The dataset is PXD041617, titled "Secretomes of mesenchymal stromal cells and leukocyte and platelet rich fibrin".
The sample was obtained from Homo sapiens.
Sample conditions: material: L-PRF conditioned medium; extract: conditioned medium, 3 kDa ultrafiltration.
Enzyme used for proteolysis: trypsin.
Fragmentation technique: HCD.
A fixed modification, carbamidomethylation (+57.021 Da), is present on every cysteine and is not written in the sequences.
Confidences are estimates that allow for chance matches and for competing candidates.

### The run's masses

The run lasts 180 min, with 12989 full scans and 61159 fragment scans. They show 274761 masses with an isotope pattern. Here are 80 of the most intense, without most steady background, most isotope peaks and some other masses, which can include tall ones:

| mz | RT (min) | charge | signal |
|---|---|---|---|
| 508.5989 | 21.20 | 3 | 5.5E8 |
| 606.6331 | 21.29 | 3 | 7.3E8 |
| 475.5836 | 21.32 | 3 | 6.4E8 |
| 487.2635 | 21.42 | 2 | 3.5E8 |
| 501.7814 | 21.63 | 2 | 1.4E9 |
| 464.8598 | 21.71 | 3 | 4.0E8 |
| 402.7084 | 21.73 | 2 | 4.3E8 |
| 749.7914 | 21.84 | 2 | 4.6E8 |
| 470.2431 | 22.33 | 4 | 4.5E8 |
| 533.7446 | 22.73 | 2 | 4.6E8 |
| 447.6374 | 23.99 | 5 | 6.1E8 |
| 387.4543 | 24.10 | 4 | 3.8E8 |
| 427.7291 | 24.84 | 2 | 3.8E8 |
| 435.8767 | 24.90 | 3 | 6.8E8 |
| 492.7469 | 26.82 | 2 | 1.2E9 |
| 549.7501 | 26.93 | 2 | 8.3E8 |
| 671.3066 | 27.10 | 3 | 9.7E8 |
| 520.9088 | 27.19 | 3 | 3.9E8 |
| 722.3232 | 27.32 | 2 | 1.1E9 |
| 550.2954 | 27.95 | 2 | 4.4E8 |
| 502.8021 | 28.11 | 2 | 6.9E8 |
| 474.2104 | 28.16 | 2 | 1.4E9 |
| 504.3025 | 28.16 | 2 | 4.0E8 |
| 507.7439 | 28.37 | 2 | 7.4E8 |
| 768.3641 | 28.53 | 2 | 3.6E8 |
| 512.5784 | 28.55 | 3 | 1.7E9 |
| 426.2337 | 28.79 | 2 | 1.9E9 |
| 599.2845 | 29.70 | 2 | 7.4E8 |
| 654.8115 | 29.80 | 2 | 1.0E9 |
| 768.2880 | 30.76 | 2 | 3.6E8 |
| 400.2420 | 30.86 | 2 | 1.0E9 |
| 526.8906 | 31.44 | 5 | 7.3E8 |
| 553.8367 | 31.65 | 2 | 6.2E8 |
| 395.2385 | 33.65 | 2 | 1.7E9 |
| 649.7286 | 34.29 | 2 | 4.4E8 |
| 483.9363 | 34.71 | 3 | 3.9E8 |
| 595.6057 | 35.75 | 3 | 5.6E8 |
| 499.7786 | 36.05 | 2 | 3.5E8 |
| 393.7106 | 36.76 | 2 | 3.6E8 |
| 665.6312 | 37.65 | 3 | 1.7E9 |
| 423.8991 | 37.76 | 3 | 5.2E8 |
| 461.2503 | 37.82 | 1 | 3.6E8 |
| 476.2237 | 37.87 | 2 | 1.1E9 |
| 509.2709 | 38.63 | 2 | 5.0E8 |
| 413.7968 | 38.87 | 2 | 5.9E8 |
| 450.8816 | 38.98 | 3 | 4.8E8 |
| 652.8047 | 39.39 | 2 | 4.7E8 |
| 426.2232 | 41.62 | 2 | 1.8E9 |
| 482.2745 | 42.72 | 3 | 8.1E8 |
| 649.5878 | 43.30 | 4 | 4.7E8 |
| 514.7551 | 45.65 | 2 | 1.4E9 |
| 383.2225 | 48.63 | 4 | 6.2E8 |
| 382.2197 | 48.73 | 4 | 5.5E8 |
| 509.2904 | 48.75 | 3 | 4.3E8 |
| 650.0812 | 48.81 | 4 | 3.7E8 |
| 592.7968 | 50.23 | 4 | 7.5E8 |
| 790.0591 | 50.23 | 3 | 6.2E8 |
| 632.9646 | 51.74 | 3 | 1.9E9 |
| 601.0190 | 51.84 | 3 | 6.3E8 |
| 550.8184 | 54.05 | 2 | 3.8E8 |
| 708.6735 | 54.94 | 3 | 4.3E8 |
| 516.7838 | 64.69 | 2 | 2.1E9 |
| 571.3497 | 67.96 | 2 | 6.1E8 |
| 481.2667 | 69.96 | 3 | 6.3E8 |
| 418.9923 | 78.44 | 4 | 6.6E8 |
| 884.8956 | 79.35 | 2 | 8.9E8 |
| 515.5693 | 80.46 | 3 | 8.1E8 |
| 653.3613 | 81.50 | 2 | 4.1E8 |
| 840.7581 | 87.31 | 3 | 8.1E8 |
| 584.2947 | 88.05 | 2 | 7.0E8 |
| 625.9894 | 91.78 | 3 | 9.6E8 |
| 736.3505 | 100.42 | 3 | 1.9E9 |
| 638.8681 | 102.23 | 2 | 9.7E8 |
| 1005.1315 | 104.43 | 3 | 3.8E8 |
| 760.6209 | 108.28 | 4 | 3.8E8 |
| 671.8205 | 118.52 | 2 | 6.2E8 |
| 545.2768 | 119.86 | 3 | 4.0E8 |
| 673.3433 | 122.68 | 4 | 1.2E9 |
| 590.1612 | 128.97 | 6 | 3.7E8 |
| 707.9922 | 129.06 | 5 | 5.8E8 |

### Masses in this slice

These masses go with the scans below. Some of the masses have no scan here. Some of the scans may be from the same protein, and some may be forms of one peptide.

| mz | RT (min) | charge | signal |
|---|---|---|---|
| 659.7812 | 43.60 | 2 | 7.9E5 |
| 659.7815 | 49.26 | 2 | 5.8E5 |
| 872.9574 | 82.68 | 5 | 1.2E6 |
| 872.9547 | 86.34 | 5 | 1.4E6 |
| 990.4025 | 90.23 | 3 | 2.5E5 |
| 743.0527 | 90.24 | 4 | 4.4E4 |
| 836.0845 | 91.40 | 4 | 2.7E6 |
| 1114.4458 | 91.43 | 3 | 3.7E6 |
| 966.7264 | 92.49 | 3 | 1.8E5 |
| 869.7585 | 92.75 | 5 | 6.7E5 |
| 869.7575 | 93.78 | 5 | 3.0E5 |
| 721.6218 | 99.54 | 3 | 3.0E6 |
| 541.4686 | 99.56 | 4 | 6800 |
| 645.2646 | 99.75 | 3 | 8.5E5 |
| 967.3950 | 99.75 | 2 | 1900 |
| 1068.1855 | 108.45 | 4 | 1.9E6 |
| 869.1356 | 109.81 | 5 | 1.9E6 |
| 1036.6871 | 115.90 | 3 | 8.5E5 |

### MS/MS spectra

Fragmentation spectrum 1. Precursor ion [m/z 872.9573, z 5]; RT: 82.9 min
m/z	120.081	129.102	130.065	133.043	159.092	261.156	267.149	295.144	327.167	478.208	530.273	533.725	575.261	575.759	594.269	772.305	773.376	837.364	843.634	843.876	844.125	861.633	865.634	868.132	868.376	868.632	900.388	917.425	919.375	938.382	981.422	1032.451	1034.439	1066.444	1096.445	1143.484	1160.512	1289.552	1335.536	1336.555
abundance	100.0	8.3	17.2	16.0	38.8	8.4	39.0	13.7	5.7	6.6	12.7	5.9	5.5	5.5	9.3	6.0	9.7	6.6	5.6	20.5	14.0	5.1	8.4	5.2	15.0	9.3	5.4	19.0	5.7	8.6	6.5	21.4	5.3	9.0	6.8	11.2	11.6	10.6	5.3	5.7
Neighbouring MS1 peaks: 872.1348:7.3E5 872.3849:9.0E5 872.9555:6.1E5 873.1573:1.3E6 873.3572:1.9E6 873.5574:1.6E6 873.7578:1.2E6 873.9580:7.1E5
Top hit: no confident match

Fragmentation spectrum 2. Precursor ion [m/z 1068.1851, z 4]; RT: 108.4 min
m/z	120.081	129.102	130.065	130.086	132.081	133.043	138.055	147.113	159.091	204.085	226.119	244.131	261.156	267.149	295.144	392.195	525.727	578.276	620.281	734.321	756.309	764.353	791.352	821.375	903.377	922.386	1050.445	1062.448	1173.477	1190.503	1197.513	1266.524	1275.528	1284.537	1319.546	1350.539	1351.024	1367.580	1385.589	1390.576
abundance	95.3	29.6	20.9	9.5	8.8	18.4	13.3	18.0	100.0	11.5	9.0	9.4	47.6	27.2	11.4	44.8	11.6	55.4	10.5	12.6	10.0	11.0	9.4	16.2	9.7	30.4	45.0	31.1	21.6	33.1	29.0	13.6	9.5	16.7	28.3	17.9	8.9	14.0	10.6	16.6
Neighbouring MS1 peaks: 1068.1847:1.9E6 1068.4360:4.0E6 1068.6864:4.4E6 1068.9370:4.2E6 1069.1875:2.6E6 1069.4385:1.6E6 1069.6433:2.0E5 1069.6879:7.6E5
Top hit: FFTSHNGMQFSTWDNDNDKFEGNCAEQD[Dehydrated]GSGWWMNK
How sure: weak, 45%
Lower-ranked matches: FFTSHNGMQFSTWDNDNDKFEGNCAEQDGS[Dehydrated]GWWMNK (weak, 40%)
The peaks do not settle the modification site.
Protein: Fibrinogen gamma chain (FGG, P02679)
Identified fragments (top candidate): 147.11 is y1+; 261.16 is y2+; 392.20 is y3+; 578.28 is y4+; 764.35 is y5+; 821.38 is y6+; 1062.45 is y9+; 1190.50 is y10+; 1319.55 is y11+; 1390.58 is y12+; 295.14 is b2+; 620.28 is b5+; 734.32 is b6+; 791.35 is b7+; 922.39 is b8+; 1050.45 is b9+; 525.73 is b9++; 1197.51 is b10+; 1284.54 is b11+; 1385.59 is b12+; 129.10 is y1-H2O+; 130.09 is y1-NH3+; 244.13 is y2-NH3+; 1173.48 is y10-NH3+; 1266.52 is b11-H2O+; 1367.58 is b12-H2O+; 267.15 is a2+; 120.08 is imm(F); 133.04 is imm(C(cam)); 159.09 is imm(W)

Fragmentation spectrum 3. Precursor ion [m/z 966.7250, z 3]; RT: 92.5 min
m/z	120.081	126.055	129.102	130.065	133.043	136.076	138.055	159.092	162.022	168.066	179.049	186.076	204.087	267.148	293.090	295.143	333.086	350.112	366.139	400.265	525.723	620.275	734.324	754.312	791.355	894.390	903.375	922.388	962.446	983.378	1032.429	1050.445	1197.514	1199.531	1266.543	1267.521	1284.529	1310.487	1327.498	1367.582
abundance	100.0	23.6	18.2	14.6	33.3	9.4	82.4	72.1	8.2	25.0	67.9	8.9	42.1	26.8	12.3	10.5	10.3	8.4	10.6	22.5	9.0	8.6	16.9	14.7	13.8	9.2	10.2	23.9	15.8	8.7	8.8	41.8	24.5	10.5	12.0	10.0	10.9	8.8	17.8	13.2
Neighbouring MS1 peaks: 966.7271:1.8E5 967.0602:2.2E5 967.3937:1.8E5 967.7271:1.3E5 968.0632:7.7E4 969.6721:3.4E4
Top hit: FFTSHNGMQFSTWDNDNDKFEGNC
How sure: very strong, 99%
Protein: Fibrinogen gamma chain (FGG, P02679)
Identified fragments: 179.05 is y1+; 293.09 is y2+; 350.11 is y3+; 754.31 is y6+; 983.38 is y8+; 1327.50 is y11+; 295.14 is b2+; 620.28 is b5+; 734.32 is b6+; 791.36 is b7+; 922.39 is b8+; 1050.45 is b9+; 525.72 is b9++; 1197.51 is b10+; 1284.53 is b11+; 333.09 is y3-NH3+; 1032.43 is b9-H2O+; 1266.54 is b11-H2O+; 1267.52 is b11-NH3+; 1367.58 is b12-H2O+; 267.15 is a2+; 894.39 is a8+; 120.08 is imm(F); 133.04 is imm(C(cam)); 159.09 is imm(W)

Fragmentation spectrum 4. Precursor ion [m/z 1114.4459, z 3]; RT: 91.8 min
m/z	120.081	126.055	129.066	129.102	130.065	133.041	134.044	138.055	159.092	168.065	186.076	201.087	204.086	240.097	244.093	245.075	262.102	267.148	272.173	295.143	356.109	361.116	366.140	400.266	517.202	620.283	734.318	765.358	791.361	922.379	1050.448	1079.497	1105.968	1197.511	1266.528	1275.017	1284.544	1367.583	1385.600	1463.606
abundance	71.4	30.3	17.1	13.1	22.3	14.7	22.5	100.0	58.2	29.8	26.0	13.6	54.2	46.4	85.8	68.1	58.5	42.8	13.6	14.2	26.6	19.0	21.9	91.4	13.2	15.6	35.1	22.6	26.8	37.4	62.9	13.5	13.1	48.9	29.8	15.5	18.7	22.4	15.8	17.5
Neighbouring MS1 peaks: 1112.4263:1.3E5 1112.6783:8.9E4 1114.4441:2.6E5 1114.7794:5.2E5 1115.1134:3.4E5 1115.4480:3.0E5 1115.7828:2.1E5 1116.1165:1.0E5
Relative to scan 3, this peptide measures about 443.16 Da heavier. The peaks in common include that scan's b2+, b5+, b6+, b7+, b8+, b9+, b10+ and b11+.
Top hit: FFTSHNGMQFSTWDNDNDKFEGNCAEQD
How sure: strong, 90%
Protein: Fibrinogen gamma chain (FGG, P02679)
Identified fragments: 134.04 is y1+; 262.10 is y2+; 295.14 is b2+; 620.28 is b5+; 734.32 is b6+; 791.36 is b7+; 922.38 is b8+; 1050.45 is b9+; 1197.51 is b10+; 1284.54 is b11+; 1385.60 is b12+; 1275.02 is b21++; 244.09 is y2-H2O+; 245.08 is y2-NH3+; 1266.53 is b11-H2O+; 1367.58 is b12-H2O+; 267.15 is a2+; 201.09 is internal-AE; 361.12 is internal-CAE; 517.20 is internal-TWDN; 120.08 is imm(F); 133.04 is imm(C(cam)); 159.09 is imm(W)

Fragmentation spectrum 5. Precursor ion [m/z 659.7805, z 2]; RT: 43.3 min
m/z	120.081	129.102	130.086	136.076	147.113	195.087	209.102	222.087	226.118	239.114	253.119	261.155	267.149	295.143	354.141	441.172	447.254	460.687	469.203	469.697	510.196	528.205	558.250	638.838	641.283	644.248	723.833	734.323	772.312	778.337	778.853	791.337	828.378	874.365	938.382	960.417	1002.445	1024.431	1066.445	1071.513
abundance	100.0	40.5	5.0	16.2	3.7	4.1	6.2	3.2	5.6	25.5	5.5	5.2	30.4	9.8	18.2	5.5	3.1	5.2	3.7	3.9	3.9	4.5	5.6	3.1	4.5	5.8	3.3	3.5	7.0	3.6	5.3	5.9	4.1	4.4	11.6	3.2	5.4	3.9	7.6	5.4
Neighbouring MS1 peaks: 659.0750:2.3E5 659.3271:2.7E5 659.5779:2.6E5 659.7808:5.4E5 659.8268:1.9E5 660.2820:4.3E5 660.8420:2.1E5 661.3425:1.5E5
Compared with scan 3, this peptide measures about 1579.61 Da lighter. Recurring here: scan 3's b2+, b6+ and b7+.
Top hit: FFTSHNGM[Oxidation]QFS
How sure: very strong, 98%
Protein: Fibrinogen gamma chain (FGG, P02679)
Identified fragments: 253.12 is y2+; 528.21 is y4+; 1024.43 is y9+; 295.14 is b2+; 734.32 is b6+; 791.34 is b7+; 938.38 is b8+; 469.70 is b8++; 1066.45 is b9+; 510.20 is y4-H2O+; 960.42 is y9-CH4SO+; 460.69 is b8-H2O++; 1002.45 is b9-CH4SO+; 267.15 is a2+; 120.08 is imm(F)

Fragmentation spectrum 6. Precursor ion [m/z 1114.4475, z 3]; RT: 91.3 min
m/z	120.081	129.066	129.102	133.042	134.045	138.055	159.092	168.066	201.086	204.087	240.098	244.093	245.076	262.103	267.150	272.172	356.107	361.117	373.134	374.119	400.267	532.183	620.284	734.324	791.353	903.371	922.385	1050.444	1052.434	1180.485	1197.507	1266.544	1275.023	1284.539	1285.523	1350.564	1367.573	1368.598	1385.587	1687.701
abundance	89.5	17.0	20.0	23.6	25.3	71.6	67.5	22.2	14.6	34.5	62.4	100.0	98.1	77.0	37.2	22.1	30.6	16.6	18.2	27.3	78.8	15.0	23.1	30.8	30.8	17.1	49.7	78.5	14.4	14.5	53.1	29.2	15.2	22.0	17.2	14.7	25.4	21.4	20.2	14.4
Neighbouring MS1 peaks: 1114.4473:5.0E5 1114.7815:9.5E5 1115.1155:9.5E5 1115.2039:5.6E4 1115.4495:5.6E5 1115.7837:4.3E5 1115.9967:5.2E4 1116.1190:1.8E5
The same precursor as scan 4. The peaks in common include scan 4's b8+, b9+, b10+, b11+, b12+, b21++, y1+ and y2+.
Top hit: FFTSHNGMQFSTWDNDNDKFEGNCAEQD
How sure: strong, 90%
Protein: Fibrinogen gamma chain (FGG, P02679)
Identified fragments: 134.05 is y1+; 262.10 is y2+; 620.28 is b5+; 734.32 is b6+; 791.35 is b7+; 922.39 is b8+; 1050.44 is b9+; 1197.51 is b10+; 1284.54 is b11+; 1385.59 is b12+; 1275.02 is b21++; 244.09 is y2-H2O+; 245.08 is y2-NH3+; 373.13 is y3-H2O+; 374.12 is y3-NH3+; 1180.49 is b10-NH3+; 1266.54 is b11-H2O+; 1367.57 is b12-H2O+; 267.15 is a2+; 201.09 is internal-AE; 361.12 is internal-CAE; 120.08 is imm(F); 133.04 is imm(C(cam)); 159.09 is imm(W)

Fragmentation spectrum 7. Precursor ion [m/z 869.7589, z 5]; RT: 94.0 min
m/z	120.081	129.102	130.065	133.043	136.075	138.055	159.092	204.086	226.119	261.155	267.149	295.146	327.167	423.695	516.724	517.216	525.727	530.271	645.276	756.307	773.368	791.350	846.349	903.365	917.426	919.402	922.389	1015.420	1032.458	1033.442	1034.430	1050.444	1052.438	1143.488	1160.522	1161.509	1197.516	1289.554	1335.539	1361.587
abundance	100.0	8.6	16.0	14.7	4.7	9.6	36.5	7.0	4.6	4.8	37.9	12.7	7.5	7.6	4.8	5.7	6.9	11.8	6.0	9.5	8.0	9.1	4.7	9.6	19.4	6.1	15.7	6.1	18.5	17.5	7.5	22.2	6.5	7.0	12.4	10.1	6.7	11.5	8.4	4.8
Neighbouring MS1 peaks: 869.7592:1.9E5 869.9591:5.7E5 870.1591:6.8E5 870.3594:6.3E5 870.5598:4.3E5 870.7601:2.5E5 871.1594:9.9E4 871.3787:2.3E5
Top hit: unknown

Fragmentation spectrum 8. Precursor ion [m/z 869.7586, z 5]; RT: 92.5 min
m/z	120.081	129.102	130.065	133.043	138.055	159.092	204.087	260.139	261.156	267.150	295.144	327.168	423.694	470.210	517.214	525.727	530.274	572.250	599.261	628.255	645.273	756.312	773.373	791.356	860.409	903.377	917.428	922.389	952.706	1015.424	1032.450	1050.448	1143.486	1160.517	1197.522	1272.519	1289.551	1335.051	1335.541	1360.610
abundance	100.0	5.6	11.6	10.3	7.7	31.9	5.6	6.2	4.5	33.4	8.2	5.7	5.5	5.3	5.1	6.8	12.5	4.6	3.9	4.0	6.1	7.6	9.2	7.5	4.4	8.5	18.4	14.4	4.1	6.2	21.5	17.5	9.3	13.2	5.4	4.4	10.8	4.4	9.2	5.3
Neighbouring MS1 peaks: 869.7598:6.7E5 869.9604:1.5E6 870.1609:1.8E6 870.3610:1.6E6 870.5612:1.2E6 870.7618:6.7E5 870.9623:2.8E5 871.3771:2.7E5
Top hit: not identified

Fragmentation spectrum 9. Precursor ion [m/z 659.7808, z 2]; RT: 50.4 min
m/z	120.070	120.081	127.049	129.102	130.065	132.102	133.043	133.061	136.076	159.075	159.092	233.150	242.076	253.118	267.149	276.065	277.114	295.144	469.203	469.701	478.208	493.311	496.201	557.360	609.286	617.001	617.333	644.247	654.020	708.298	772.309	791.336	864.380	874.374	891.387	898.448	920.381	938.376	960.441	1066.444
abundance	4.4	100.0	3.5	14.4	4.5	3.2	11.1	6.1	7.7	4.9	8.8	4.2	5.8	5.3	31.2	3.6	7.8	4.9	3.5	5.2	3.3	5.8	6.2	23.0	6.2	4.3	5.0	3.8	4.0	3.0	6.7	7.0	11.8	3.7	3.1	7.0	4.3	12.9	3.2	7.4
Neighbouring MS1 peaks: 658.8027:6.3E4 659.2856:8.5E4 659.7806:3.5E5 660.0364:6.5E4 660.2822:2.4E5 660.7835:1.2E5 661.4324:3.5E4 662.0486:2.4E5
Top hit: FFTSHNGM[Oxidation]QFS
How sure: weak, 40%
Protein: Fibrinogen gamma chain (FGG, P02679), if the peptide is right
Identified fragments: 253.12 is y2+; 295.14 is b2+; 791.34 is b7+; 938.38 is b8+; 469.70 is b8++; 1066.44 is b9+; 920.38 is b8-H2O+; 267.15 is a2+; 120.08 is imm(F)

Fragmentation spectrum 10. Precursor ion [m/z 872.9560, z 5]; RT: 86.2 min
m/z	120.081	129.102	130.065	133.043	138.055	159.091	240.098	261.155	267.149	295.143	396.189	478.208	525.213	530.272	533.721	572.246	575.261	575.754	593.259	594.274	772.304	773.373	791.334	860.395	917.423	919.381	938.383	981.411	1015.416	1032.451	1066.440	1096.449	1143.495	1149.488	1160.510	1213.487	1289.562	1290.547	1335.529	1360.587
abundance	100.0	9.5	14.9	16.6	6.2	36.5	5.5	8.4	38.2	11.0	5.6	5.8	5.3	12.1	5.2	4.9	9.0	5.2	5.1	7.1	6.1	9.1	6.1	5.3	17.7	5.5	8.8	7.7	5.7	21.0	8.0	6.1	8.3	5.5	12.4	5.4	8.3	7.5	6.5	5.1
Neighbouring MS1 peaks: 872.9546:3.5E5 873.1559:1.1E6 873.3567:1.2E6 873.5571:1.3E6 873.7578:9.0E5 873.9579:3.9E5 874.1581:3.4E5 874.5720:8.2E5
Top hit: unknown

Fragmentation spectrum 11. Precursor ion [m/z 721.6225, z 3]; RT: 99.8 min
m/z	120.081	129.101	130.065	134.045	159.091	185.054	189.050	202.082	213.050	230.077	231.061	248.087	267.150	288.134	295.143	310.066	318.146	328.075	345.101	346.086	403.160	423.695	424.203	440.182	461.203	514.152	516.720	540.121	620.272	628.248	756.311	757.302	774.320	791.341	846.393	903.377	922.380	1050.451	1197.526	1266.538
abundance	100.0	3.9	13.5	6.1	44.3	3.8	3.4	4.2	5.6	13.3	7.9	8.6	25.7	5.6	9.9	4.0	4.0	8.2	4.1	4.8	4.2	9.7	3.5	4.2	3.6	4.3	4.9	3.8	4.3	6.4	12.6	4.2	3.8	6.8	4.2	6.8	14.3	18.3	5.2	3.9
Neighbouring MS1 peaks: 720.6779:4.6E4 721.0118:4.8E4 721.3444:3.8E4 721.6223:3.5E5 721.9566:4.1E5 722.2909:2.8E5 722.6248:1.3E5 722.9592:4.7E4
Compared with scan 3, this peptide measures about 735.31 Da lighter. The peaks in common include that scan's b2+, b5+, b7+, b8+, b9+ and b10+.
Top hit: FFTSHNGMQFSTWDNDND
How sure: strong, 90%
Protein: Fibrinogen gamma chain (FGG, P02679)
Identified fragments: 134.05 is y1+; 248.09 is y2+; 295.14 is b2+; 620.27 is b5+; 791.34 is b7+; 922.38 is b8+; 1050.45 is b9+; 1197.53 is b10+; 230.08 is y2-H2O+; 231.06 is y2-NH3+; 345.10 is y3-H2O+; 346.09 is y3-NH3+; 774.32 is b7-NH3+; 516.72 is b9-H2O++; 1266.54 is b11-H2O+; 267.15 is a2+; 288.13 is internal-TW; 403.16 is internal-TWD; 120.08 is imm(F); 159.09 is imm(W)

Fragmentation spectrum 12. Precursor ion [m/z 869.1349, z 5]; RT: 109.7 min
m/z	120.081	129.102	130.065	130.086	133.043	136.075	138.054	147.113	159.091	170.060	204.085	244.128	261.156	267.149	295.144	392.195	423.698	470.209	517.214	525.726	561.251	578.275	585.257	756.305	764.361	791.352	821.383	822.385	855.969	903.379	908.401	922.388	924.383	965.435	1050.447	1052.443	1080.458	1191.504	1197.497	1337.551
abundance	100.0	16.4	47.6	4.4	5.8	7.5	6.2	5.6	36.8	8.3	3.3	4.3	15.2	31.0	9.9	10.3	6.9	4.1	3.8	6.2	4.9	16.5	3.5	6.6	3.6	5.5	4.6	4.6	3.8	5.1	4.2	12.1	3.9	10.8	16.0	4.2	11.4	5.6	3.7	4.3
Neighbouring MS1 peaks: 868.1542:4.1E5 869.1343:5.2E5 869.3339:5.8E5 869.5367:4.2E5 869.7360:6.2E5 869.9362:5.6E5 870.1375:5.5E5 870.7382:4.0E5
Top hit: FFTSHNGMQFSTW[Oxidation]DNDNDKFEGNCAEQDGSGWWMNK with a calcium ion in place of two protons (+37.947 Da) (unlocalised)
How sure: weak, 40%
Protein: Fibrinogen gamma chain (FGG, P02679), if the peptide is right
Identified fragments: 147.11 is y1+; 261.16 is y2+; 392.20 is y3+; 578.28 is y4+; 764.36 is y5+; 821.38 is y6+; 908.40 is y7+; 965.44 is y8+; 1080.46 is y9+; 1337.55 is y11+; 295.14 is b2+; 791.35 is b7+; 922.39 is b8+; 1050.45 is b9+; 525.73 is b9++; 1197.50 is b10+; 129.10 is y1-H2O+; 130.09 is y1-NH3+; 244.13 is y2-NH3+; 561.25 is y4-NH3+; 1191.50 is y10-NH3+; 517.21 is b9-NH3++; 267.15 is a2+; 120.08 is imm(F); 133.04 is imm(C(cam)); 159.09 is imm(W); 822.39 is y6+ isotope

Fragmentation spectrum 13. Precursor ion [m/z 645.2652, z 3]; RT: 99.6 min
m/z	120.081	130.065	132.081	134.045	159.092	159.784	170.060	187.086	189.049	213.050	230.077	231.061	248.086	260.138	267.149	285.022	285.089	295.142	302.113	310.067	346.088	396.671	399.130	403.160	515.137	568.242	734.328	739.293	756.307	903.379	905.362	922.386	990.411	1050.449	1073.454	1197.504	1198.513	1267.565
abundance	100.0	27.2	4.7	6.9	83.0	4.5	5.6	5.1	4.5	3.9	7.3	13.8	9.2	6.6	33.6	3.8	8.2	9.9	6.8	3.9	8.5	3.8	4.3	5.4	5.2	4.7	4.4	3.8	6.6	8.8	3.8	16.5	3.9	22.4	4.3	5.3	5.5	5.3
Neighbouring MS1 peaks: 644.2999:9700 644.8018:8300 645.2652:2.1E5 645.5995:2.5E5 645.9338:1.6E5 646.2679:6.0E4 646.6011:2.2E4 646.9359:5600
Compared with scan 11, the neutral mass is about 229.07 Da lighter. The peaks in common include scan 11's b2+, b8+, b9+, b10+, y1+ and y2+.
Top hit: FFTSHNGMQFSTWDND
How sure: strong, 90%
Protein: Fibrinogen gamma chain (FGG, P02679)
Identified fragments: 134.05 is y1+; 248.09 is y2+; 295.14 is b2+; 734.33 is b6+; 922.39 is b8+; 1050.45 is b9+; 1197.50 is b10+; 230.08 is y2-H2O+; 231.06 is y2-NH3+; 346.09 is y3-NH3+; 905.36 is b8-NH3+; 267.15 is a2+; 302.11 is internal-WD; 403.16 is internal-TWD; 120.08 is imm(F); 159.09 is imm(W); 1198.51 is b10+ isotope

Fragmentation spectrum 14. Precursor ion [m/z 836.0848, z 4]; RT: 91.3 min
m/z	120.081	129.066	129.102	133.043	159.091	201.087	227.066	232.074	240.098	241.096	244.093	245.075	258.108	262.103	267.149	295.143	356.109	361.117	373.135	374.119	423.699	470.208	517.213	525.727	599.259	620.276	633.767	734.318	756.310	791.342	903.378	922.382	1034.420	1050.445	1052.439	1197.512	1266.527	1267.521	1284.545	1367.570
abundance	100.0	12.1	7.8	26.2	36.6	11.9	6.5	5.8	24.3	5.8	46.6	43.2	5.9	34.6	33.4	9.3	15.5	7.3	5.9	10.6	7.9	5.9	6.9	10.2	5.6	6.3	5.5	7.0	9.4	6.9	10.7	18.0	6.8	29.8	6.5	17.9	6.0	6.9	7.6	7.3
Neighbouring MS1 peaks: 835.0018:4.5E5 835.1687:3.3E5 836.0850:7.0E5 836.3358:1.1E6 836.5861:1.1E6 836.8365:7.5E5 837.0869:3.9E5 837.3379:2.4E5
Same neutral mass as scan 4, at another charge. The peaks in common include that scan's b2+, b5+, b6+, b8+, b9+, b10+, b11+ and y2+.
Top hit: FFTSHNGMQFSTWDNDNDKFEGNCAEQD
How sure: strong, 90%
Protein: Fibrinogen gamma chain (FGG, P02679)
Identified fragments: 262.10 is y2+; 295.14 is b2+; 620.28 is b5+; 734.32 is b6+; 791.34 is b7+; 922.38 is b8+; 1050.45 is b9+; 525.73 is b9++; 1197.51 is b10+; 599.26 is b10++; 1284.55 is b11+; 244.09 is y2-H2O+; 245.08 is y2-NH3+; 373.14 is y3-H2O+; 374.12 is y3-NH3+; 517.21 is b9-NH3++; 1266.53 is b11-H2O+; 1267.52 is b11-NH3+; 633.77 is b11-H2O++; 1367.57 is b12-H2O+; 267.15 is a2+; 201.09 is internal-AE; 232.07 is internal-CA; 240.10 is internal-EQ-H2O; 258.11 is internal-EQ; 361.12 is internal-CAE; 120.08 is imm(F); 133.04 is imm(C(cam)); 159.09 is imm(W)

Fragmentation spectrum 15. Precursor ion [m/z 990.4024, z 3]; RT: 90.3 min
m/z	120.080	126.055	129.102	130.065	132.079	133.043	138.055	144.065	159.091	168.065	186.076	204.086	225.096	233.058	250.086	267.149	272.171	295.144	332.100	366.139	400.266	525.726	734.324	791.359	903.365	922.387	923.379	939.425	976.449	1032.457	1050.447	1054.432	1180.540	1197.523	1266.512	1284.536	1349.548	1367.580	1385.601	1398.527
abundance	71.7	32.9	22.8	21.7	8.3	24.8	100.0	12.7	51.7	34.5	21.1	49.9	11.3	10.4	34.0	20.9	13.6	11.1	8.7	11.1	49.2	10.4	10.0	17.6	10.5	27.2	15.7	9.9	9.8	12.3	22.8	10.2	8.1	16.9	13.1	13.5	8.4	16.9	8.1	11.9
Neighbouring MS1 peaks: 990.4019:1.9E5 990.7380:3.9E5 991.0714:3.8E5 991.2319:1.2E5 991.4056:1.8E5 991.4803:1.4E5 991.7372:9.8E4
Compared with scan 3, the neutral mass is about 71.03 Da heavier. The peaks in common include scan 3's b2+, b6+, b7+, b8+, b9+, b9++, b10+ and b11+. Shifted by that mass: that scan's y1+ to 250.09 (y2+ here), y8+ to 1054.43 (y9+ here), y11+ to 1398.53 (y12+ here).
Top hit: FFTSHNGMQFSTWDNDNDKFEGNCA
How sure: strong, 90%
Protein: Fibrinogen gamma chain (FGG, P02679)
Identified fragments: 250.09 is y2+; 1054.43 is y9+; 1398.53 is y12+; 295.14 is b2+; 734.32 is b6+; 791.36 is b7+; 922.39 is b8+; 1050.45 is b9+; 525.73 is b9++; 1197.52 is b10+; 1284.54 is b11+; 1385.60 is b12+; 1367.58 is b12-H2O+; 267.15 is a2+; 225.10 is internal-SH; 332.10 is internal-GNC; 120.08 is imm(F); 133.04 is imm(C(cam)); 159.09 is imm(W)

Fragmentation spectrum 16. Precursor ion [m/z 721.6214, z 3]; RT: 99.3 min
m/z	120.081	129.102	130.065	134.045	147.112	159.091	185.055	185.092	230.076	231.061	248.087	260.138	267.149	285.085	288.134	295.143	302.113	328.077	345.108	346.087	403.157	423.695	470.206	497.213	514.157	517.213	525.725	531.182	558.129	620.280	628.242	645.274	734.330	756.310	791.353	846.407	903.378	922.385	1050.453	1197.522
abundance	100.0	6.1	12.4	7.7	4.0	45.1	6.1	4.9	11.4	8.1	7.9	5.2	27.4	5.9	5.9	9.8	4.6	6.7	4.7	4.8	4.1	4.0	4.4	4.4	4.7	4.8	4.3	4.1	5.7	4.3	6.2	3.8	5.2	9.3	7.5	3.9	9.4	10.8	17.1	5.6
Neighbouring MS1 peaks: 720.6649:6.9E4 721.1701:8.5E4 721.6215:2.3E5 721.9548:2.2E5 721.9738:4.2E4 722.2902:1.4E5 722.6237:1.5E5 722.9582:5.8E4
The same precursor as scan 11. Recurring here: scan 11's b2+, b5+, b7+, b8+, b9+, b10+, y1+ and y2+.
Top hit: FFTSHNGMQFSTWDNDND
How sure: very strong, 99%
Protein: Fibrinogen gamma chain (FGG, P02679)
Identified fragments: 134.05 is y1+; 248.09 is y2+; 295.14 is b2+; 620.28 is b5+; 734.33 is b6+; 791.35 is b7+; 922.39 is b8+; 1050.45 is b9+; 525.73 is b9++; 1197.52 is b10+; 230.08 is y2-H2O+; 231.06 is y2-NH3+; 345.11 is y3-H2O+; 346.09 is y3-NH3+; 517.21 is b9-NH3++; 267.15 is a2+; 260.14 is internal-TW-CO; 288.13 is internal-TW; 302.11 is internal-WD; 531.18 is internal-WDND; 120.08 is imm(F); 159.09 is imm(W)

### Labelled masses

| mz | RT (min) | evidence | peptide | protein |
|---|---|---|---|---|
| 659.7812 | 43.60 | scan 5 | FFTSHNGM[Oxidation]QFS | FGG |
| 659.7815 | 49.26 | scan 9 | FFTSHNGM[Oxidation]QFS (only a guess) | FGG, if the peptide is right |
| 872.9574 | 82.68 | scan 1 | unlabelled | - |
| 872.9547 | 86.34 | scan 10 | unlabelled | - |
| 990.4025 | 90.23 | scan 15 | FFTSHNGMQFSTWDNDNDKFEGNCA | FGG |
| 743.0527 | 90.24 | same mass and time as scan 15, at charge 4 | FFTSHNGMQFSTWDNDNDKFEGNCA | FGG |
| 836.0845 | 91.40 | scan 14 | FFTSHNGMQFSTWDNDNDKFEGNCAEQD | FGG |
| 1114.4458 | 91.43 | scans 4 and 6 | FFTSHNGMQFSTWDNDNDKFEGNCAEQD | FGG |
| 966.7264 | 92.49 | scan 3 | FFTSHNGMQFSTWDNDNDKFEGNC | FGG |
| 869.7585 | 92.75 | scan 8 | unlabelled | - |
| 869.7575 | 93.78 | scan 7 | unlabelled | - |
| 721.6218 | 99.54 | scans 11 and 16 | FFTSHNGMQFSTWDNDND | FGG |
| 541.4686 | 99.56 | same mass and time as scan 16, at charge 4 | FFTSHNGMQFSTWDNDND | FGG |
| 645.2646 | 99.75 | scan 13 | FFTSHNGMQFSTWDND | FGG |
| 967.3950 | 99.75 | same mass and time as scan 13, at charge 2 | FFTSHNGMQFSTWDND | FGG |
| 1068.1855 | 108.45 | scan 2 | FFTSHNGMQFSTWDNDNDKFEGNCAEQD[Dehydrated]GSGWWMNK (site uncertain) | FGG |
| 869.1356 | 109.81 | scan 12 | FFTSHNGMQFSTW[Oxidation]DNDNDKFEGNCAEQDGSGWWMNK with a calcium ion in place of two protons (+37.947 Da); the site is not settled (only a guess) | FGG, if the peptide is right |
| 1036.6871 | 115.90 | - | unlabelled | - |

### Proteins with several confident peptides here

- Scans 2, 3, 4, 5, 6, 11, 13, 14, 15 and 16: 7 peptides of Fibrinogen gamma chain (FGG, P02679). These scans cover residues 329-364 of its 453 residues. Scans 9 and 12 may belong here too.